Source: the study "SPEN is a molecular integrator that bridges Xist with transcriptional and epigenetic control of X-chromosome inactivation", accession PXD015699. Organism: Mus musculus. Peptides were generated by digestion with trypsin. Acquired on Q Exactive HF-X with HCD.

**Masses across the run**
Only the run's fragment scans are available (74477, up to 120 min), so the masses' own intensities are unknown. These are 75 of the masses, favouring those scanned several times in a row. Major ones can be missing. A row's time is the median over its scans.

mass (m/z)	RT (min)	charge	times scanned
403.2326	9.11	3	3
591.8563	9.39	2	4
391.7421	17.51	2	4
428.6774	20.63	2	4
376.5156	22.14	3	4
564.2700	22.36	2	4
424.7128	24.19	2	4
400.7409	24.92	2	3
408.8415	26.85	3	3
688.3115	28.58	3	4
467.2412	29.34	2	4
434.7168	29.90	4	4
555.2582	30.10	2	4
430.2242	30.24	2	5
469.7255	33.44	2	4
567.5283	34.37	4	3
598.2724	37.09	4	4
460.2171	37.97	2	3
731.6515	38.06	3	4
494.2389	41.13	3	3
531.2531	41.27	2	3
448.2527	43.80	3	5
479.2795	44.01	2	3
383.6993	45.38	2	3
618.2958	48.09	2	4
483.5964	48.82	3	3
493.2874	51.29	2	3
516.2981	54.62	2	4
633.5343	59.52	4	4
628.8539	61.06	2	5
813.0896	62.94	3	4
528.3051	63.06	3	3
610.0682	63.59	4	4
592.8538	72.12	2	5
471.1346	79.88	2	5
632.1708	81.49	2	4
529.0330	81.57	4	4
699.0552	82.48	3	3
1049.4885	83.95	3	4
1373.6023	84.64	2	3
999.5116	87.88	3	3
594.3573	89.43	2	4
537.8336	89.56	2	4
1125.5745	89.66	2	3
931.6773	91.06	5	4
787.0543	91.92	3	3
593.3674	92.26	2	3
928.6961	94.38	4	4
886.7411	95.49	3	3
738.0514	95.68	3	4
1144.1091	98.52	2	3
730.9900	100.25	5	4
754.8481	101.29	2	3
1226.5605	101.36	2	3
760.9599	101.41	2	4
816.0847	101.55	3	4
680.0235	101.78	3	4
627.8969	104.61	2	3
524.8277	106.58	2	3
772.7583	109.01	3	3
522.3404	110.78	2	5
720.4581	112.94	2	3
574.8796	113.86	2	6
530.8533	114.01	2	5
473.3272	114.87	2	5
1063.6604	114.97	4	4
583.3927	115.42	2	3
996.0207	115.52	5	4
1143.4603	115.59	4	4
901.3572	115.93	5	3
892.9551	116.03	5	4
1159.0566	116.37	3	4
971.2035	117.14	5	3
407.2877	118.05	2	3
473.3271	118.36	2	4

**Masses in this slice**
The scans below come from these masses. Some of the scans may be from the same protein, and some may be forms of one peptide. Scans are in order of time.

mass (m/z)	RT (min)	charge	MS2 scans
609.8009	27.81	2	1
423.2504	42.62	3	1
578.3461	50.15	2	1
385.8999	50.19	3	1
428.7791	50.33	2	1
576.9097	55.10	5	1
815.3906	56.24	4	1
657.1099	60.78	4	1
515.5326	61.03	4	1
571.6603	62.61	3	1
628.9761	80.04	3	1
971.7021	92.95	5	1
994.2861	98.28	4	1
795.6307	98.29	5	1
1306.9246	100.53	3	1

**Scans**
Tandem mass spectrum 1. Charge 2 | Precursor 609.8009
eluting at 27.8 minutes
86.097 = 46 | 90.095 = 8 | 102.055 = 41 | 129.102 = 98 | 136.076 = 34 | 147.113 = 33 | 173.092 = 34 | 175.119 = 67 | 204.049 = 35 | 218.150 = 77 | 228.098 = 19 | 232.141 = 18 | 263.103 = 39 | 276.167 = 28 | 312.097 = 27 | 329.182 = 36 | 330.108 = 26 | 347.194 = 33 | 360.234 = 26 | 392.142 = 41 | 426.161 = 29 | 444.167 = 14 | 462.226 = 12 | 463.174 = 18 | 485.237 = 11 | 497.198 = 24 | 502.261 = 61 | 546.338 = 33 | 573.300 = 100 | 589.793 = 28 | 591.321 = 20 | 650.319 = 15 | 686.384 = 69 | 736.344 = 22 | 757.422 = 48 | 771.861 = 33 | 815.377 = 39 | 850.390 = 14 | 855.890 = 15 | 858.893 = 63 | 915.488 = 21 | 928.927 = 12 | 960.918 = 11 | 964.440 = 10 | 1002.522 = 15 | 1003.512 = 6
ID: ESSGTAIAPETR (99%)
Peak identities: imm(L/I) (86.097) | a1 (102.055) | y1 (175.119) | y2 (276.167) | y4-NH3 (485.237) | y4 (502.261) | y5 (573.300) | y6 (686.384) | y7 (757.422) | y9 (915.488) | y10 (1002.522)

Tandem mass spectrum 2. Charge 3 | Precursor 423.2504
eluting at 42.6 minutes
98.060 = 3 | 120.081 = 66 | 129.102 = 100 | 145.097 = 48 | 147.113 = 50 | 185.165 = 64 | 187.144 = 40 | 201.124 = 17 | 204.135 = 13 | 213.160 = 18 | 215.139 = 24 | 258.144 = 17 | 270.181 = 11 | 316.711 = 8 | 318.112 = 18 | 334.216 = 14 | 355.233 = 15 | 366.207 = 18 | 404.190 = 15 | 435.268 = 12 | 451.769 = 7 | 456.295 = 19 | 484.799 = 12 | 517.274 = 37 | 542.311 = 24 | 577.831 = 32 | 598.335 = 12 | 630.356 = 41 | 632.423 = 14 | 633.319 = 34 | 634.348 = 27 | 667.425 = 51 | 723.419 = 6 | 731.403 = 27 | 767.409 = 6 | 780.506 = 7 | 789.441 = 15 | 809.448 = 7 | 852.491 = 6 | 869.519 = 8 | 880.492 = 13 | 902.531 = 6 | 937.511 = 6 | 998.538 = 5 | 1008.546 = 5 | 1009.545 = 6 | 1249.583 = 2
ID: LADVPREVLQK (99%)
Peak identities: y1-H2O (129.102) | y1 (147.113) | y2-NH3 (258.144) | y7(2+) (435.268) | y8(2+) (484.799) | y9(2+) (542.311) | y10(2+) (577.831) | y7-NH3 (852.491) | y7 (869.519) | b8 (880.492)

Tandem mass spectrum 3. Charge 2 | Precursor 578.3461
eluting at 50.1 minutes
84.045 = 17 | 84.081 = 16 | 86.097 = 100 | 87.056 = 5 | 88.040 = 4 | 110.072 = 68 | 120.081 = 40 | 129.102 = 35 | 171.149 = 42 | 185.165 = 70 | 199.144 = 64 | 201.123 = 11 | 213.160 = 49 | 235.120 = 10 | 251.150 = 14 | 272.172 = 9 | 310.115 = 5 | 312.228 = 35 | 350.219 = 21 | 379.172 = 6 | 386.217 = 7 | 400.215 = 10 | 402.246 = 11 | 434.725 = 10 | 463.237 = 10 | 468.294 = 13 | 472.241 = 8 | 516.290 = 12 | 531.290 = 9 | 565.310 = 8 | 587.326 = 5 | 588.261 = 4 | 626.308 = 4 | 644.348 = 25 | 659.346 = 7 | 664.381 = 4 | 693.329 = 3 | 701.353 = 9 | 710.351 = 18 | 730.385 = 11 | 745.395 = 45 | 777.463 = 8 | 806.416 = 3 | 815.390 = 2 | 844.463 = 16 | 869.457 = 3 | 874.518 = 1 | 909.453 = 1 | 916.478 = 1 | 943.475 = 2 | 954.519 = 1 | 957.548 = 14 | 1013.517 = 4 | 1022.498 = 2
ID: VVLVTGAGGGLGR (99%)
Peak identities: imm(L/I) (86.097) | a2 (171.149) | int(VL-CO) (185.165) | b2 (199.144) | int(VT) (201.123) | int(VL) (213.160) | b3 (312.228) | y4 (402.246) | y6 (516.290) | y7 (587.326) | y8 (644.348) | y9 (745.395) | y10 (844.463) | y11 (957.548)

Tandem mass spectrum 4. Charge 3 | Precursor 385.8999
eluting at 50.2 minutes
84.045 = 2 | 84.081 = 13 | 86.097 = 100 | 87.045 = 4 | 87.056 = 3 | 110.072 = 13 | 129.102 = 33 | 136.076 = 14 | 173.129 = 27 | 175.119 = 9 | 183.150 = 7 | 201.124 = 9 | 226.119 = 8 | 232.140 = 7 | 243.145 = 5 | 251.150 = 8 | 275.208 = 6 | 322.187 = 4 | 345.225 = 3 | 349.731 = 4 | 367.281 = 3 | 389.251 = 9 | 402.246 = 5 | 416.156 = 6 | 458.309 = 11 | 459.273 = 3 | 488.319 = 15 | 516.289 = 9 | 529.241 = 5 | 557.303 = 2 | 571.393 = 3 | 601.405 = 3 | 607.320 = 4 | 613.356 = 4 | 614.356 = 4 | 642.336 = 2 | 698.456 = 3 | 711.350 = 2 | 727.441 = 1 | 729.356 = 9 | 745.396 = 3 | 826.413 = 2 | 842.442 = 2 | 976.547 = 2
Same neutral mass as scan 3, at another charge and at about the same time. Recurring here: scan 3's y4, y6 and y9.
ID: VVLVTGAGGGLGR (99%)
Peak identities: imm(L/I) (86.097) | y1 (175.119) | y2 (232.140) | y3 (345.225) | y4 (402.246) | y6 (516.289) | y9 (745.396)
Probable co-eluting peptide: LSLLHYDPIVNKK (4+), giving b2 (201.124) | y2 (275.208) | y3 (389.251) | y4 (488.319) | y5 (601.405) | y6 (698.456) | b7 (842.442) | y8 (976.547)

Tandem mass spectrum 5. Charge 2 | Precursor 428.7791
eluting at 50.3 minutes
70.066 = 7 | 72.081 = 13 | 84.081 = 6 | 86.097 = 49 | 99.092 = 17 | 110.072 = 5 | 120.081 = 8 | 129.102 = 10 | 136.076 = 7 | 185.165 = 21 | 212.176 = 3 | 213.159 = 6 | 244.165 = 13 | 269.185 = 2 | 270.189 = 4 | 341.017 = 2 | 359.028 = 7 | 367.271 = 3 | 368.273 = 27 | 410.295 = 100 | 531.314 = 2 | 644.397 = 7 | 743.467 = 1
ID: LVLSSLPK (99%)
Peak identities: imm(P) (70.066) | imm(V) (72.081) | imm(K-NH3) (84.081) | imm(L/I) (86.097) | y1-H2O (129.102) | a2 (185.165) | b2 (213.159) | y2 (244.165) | y5 (531.314) | y6 (644.397) | y7 (743.467)

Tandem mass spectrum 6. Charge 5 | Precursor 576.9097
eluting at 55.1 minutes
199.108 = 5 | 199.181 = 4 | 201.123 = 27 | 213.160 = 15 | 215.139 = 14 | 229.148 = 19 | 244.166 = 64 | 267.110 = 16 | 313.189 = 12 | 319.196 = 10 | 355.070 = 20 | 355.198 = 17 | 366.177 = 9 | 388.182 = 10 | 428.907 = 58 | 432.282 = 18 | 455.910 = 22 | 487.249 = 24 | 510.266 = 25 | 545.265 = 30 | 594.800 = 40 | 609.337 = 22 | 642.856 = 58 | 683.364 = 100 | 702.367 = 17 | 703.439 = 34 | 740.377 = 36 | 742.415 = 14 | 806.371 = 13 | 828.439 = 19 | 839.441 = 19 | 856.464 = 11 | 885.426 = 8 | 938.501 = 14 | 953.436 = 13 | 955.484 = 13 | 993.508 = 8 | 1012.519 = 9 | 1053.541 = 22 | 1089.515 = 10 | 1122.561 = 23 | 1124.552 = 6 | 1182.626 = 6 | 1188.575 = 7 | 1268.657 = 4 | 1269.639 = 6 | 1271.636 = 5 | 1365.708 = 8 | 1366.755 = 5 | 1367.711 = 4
ID: KETQMKDLDVITIPSKDVVMVHEPK (99%)
Peak identities: int(VI) (213.160) | int(IT) (215.139) | y2 (244.166) | int(HE) (267.110) | int(PSK) (313.189) | y3-H2O (355.198) | int(VHE) (366.177) | y12(3+) (455.910) | b4 (487.249) | y4 (510.266) | b9(2+) (545.265) | b10(2+) (594.800) | y5 (609.337) | y12(2+) (683.364) | y6 (740.377) | y7 (839.441) | y8 (938.501) | y9 (1053.541) | b9 (1089.515) | b10 (1188.575) | y11 (1268.657) | y12 (1365.708) | b24(2+) (1367.711)

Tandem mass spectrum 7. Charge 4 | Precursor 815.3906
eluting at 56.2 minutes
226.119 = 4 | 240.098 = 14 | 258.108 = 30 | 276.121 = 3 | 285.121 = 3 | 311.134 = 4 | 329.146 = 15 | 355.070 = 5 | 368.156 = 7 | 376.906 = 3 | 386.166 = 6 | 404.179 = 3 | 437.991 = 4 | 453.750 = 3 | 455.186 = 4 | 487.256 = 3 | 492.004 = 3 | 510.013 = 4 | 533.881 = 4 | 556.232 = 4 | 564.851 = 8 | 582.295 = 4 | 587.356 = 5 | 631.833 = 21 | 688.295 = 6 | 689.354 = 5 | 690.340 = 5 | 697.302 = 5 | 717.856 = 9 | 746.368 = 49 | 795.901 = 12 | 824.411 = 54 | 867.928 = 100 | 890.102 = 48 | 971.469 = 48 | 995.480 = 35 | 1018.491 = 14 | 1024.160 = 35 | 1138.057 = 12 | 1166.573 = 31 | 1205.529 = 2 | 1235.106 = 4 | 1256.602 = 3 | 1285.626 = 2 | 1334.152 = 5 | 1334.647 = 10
ID: STSAGSTPTHGPQDSLSGVGGDVQEAFAQGTRR (99%)
Peak identities: int(PQ) (226.119) | b3-H2O (258.108) | b3 (276.121) | b4-H2O (329.146) | b5-H2O (386.166) | b5 (404.179) | y8(2+) (453.750) | y10(2+) (582.295) | y11(2+) (631.833) | y12(2+) (689.354) | b15-H2O(2+) (697.302) | y13(2+) (717.856) | y14(2+) (746.368) | y15(2+) (795.901) | y16(2+) (824.411) | y17(2+) (867.928) | y29(3+) (971.469) | y9-NH3 (1018.491) | y31(3+) (1024.160) | y22(2+) (1138.057) | y23(2+) (1166.573) | y24(2+) (1235.106) | y25(2+) (1285.626) | y26(2+) (1334.152) | y26(2+)+i (1334.647)

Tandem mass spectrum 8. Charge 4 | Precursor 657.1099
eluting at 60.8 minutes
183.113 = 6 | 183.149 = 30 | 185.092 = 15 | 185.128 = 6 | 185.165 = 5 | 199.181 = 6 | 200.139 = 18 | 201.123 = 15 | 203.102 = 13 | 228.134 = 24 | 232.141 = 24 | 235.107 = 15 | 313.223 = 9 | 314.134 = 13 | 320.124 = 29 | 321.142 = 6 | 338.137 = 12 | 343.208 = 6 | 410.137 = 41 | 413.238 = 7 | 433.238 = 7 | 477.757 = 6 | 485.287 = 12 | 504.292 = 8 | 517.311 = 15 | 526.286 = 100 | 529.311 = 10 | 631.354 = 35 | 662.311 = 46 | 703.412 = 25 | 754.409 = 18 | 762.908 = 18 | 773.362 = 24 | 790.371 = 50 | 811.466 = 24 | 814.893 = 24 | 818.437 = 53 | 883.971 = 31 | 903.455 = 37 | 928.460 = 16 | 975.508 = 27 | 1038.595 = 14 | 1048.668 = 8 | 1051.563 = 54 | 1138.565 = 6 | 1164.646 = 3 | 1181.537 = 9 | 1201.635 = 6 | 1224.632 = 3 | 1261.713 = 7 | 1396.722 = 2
ID: NLNKIIDINYYPIPEAHLSNKR (90%)
Peak identities: a2 (200.139) | b2 (228.134) | y7(2+) (413.238) | y8(2+) (477.757) | y4 (504.292) | y9(2+) (526.286) | y11(2+) (631.354) | b7 (811.466) | b9 (1038.595) | y9 (1051.563) | y10 (1164.646) | y11 (1261.713)

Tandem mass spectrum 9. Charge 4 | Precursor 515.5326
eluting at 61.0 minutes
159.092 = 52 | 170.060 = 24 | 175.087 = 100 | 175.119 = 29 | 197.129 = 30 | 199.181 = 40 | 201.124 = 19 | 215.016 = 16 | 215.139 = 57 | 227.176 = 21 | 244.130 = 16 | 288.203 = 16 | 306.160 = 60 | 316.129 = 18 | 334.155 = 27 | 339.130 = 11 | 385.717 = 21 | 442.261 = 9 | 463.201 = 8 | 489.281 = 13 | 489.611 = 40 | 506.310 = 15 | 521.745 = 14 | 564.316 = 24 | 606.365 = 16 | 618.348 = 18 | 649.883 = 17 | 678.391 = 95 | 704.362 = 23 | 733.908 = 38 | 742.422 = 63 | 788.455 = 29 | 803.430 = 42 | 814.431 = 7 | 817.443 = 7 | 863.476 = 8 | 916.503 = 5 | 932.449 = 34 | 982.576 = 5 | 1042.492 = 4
ID: FWEIQGSSLKIPNVERR (99%)
Peak identities: imm(W) (159.092) | y1 (175.119) | int(SL) (201.124) | a2 (306.160) | int(WE) (316.129) | b2 (334.155) | y6(2+) (385.717) | y7(2+) (442.261) | b3 (463.201) | y8(2+) (506.310) | y10(2+) (606.365) | y11(2+) (649.883) | y12(2+) (678.391) | y13-NH3(2+) (733.908) | y13(2+) (742.422)

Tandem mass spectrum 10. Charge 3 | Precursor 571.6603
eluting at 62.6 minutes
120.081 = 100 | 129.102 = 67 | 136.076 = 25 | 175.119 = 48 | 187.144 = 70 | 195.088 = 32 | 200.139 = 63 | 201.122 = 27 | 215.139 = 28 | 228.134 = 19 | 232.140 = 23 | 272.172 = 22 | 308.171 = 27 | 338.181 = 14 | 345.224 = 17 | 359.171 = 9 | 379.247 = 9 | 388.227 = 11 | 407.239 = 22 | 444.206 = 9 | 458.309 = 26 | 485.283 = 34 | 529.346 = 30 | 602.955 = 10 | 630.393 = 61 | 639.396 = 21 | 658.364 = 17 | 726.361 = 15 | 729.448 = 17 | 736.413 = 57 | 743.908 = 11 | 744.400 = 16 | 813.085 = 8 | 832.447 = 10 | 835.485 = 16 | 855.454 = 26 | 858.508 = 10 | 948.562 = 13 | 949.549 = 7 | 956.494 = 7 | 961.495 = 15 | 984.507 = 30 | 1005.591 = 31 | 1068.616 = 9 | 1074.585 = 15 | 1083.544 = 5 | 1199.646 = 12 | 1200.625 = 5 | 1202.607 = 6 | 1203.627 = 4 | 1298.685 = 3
ID: ARQVLASEEVTALLGR (99%)
Peak identities: y1 (175.119) | y2 (232.140) | y3 (345.224) | y4 (458.309) | y5 (529.346) | y6 (630.393) | b6 (639.396) | y7 (729.448) | b8 (855.454) | y8 (858.508) | b9 (984.507) | y10 (1074.585)
Probable co-eluting peptide: HGLVPFAFVR (2+), giving b2 (195.088) | b3 (308.171) | b4 (407.239) | y6 (736.413) | y7 (835.485) | y8 (948.562) | y9 (1005.591)

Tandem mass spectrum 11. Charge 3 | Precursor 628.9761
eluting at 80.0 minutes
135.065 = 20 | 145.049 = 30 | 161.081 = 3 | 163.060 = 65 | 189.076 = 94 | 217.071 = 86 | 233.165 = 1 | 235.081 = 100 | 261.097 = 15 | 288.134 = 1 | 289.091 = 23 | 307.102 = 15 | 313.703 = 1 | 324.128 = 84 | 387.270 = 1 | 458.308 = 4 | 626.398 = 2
ID: unassigned

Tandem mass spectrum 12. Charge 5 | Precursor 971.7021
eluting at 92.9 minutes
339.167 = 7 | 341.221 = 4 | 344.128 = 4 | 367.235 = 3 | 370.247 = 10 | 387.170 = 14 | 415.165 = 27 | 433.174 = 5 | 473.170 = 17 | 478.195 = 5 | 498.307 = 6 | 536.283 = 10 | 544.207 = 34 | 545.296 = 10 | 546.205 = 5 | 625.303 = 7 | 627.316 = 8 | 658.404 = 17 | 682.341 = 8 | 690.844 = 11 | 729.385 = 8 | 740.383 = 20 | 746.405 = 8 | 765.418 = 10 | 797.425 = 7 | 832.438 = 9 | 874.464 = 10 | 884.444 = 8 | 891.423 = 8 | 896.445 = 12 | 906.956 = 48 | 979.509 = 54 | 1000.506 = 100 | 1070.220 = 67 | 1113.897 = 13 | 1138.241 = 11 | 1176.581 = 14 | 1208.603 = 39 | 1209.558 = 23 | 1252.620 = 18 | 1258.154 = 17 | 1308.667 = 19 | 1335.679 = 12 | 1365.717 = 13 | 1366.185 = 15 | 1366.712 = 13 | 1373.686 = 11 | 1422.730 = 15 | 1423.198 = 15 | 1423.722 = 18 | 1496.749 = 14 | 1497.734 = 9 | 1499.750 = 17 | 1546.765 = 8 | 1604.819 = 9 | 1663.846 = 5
ID: unidentified

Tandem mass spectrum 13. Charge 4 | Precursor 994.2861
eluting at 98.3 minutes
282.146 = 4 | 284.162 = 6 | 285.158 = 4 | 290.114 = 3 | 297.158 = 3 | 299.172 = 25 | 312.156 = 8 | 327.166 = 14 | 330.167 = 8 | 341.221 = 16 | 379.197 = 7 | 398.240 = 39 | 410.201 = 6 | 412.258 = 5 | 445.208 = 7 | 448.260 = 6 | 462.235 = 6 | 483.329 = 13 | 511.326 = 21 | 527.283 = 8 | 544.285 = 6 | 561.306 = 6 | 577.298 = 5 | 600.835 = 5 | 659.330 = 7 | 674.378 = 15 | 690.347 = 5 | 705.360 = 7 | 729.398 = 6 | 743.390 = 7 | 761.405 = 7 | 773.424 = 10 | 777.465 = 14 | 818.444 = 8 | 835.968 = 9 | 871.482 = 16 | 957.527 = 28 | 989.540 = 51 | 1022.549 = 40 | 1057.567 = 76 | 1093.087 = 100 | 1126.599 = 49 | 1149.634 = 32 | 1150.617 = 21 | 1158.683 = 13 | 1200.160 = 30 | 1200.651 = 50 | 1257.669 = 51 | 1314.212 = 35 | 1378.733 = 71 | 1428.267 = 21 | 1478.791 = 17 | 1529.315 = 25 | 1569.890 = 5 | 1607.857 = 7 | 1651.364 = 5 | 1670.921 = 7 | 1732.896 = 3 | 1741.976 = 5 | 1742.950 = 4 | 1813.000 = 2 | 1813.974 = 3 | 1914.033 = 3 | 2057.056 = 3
ID: VIQGLYSGVTTVELDTLAAETAATLTTKHPDYAILAAR (99%)
Peak identities: int(IQG) (299.172) | int(TVE-H2O) (312.156) | int(TVE) (330.167) | b3 (341.221) | b4 (398.240) | int(IQGL) (412.258) | int(QGLY) (462.235) | a5 (483.329) | b5 (511.326) | b6 (674.378) | y7 (777.465) | b8 (818.444) | y15(2+) (835.968) | y16(2+) (871.482) | y18(2+) (957.527) | y9 (989.540) | y20(2+) (1057.567) | y21(2+) (1093.087) | y10 (1126.599) | y22(2+) (1149.634) | y23(2+) (1200.160) | b12-H2O (1200.651) | y24(2+) (1257.669) | y25(2+) (1314.212) | y26(2+) (1378.733) | y27(2+) (1428.267) | y28(2+) (1478.791) | y29(2+) (1529.315) | y14 (1569.890) | y15 (1670.921) | y16 (1741.976) | y17 (1813.000) | y18 (1914.033)

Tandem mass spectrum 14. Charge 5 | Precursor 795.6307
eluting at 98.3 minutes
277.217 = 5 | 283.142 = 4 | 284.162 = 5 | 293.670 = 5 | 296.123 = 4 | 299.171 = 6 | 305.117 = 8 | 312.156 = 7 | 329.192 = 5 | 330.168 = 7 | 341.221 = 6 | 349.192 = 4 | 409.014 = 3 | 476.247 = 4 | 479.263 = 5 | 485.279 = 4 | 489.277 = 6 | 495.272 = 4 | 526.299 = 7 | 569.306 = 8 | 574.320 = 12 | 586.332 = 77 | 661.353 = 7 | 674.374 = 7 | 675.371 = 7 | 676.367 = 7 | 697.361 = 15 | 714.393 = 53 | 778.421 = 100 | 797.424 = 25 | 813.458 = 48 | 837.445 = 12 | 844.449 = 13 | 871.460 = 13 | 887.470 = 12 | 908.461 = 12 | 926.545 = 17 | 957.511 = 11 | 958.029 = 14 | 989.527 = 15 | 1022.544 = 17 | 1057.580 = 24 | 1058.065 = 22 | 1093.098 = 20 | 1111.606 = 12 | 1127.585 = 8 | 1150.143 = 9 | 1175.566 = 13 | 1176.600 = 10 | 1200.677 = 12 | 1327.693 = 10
Same neutral mass as scan 13, at another charge and at about the same time. Shared peaks include that scan's b3, b6, y9, y18(2+), y20(2+) and y21(2+).
ID: VIQGLYSGVTTVELDTLAAETAATLTTKHPDYAILAAR (60%) or anything else (40%)
Peak identities: b3 (341.221) | y9(2+) (495.272) | b6 (674.374) | y18(2+) (957.511) | y9 (989.527) | y20(2+) (1057.580) | y21(2+) (1093.098) | b12-H2O (1200.677)

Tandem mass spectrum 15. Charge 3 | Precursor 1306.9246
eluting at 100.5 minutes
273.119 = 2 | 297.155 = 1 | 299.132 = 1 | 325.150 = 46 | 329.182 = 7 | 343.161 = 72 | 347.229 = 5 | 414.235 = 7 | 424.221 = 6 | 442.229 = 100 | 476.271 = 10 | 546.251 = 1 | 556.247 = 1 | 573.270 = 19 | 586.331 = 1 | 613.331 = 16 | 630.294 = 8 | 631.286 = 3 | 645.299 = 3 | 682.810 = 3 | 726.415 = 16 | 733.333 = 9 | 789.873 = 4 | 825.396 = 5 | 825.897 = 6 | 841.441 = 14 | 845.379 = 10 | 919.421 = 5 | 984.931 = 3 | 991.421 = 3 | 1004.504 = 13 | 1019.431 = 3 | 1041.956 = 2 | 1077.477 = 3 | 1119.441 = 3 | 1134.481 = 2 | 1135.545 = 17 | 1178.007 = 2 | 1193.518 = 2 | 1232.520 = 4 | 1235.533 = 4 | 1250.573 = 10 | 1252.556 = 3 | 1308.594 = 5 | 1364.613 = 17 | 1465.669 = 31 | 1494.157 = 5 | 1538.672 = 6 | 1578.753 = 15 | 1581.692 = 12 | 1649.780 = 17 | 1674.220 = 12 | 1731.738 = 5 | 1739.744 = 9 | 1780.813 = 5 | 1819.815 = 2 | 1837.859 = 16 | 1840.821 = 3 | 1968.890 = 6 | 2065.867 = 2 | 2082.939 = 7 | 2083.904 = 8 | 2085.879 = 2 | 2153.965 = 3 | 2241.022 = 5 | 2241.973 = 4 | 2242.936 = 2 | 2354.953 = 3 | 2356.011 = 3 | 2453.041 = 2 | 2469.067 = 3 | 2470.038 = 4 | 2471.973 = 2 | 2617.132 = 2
ID: [Acetyl]-ATQVMGQSSGGGSLFNNSANMGMALTNDMYDLHELSK (99%)
Peak identities: int(GQS) (273.119) | b3-H2O (325.150) | int(TQV) (329.182) | b3 (343.161) | y3 (347.229) | a4 (414.235) | b4-H2O (424.221) | b4 (442.229) | y4 (476.271) | b5-NH3 (556.247) | b5 (573.270) | y5 (613.331) | b6 (630.294) | y11(2+) (682.810) | y6 (726.415) | y12(2+) (733.333) | y13(2+) (789.873) | y14(2+) (825.396) | y14(2+)+i (825.897) | y7 (841.441) | b8 (845.379) | y16(2+) (919.421) | y17(2+) (984.931) | y8 (1004.504) | y18(2+) (1041.956) | y19(2+) (1077.477) | y9 (1135.545) | y21(2+) (1178.007) | y10 (1250.573) | y23(2+) (1308.594) | y11 (1364.613) | y12 (1465.669) | y28(2+) (1494.157) | y13 (1578.753) | y14 (1649.780) | y15 (1780.813) | b19-NH3 (1819.815) | y16 (1837.859) | y17 (1968.890) | y18 (2082.939) | y19 (2153.965) | y20 (2241.022) | y22 (2469.067)

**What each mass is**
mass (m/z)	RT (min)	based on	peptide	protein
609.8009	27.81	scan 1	ESSGTAIAPETR	Wwp2
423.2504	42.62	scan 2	LADVPREVLQK	Msh3
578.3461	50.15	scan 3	VVLVTGAGGGLGR	Hsd17b4
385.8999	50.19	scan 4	VVLVTGAGGGLGR	Hsd17b4
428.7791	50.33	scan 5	LVLSSLPK	Esrra
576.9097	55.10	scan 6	KETQMKDLDVITIPSKDVVMVHEPK	Kif2a
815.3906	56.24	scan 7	STSAGSTPTHGPQDSLSGVGGDVQEAFAQGTRR	Dtnb
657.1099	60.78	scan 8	NLNKIIDINYYPIPEAHLSNKR	Rrm1
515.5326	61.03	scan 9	FWEIQGSSLKIPNVERR	Kdm5c
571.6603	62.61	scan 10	ARQVLASEEVTALLGR	Kdm5c
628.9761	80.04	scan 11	unknown	-
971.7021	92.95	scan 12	unknown	-
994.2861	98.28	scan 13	VIQGLYSGVTTVELDTLAAETAATLTTKHPDYAILAAR	Rrm1
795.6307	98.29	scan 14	VIQGLYSGVTTVELDTLAAETAATLTTKHPDYAILAAR (uncertain)	Rrm1, if the peptide is right
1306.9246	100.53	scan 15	[Acetyl]-ATQVMGQSSGGGSLFNNSANMGMALTNDMYDLHELSK	Rest

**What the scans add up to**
- Scans 8 and 13: 2 peptides of Ribonucleoside-diphosphate reductase large subunit (Rrm1, P07742). These scans cover residues 43-80 and 476-497 of its 792 residues. Scan 14 may belong here too.
- Scans 9 and 10: 2 peptides of Lysine-specific demethylase 5C (Kdm5c, P41230). These scans cover residues 92-108 and 1292-1307 of its 1554 residues.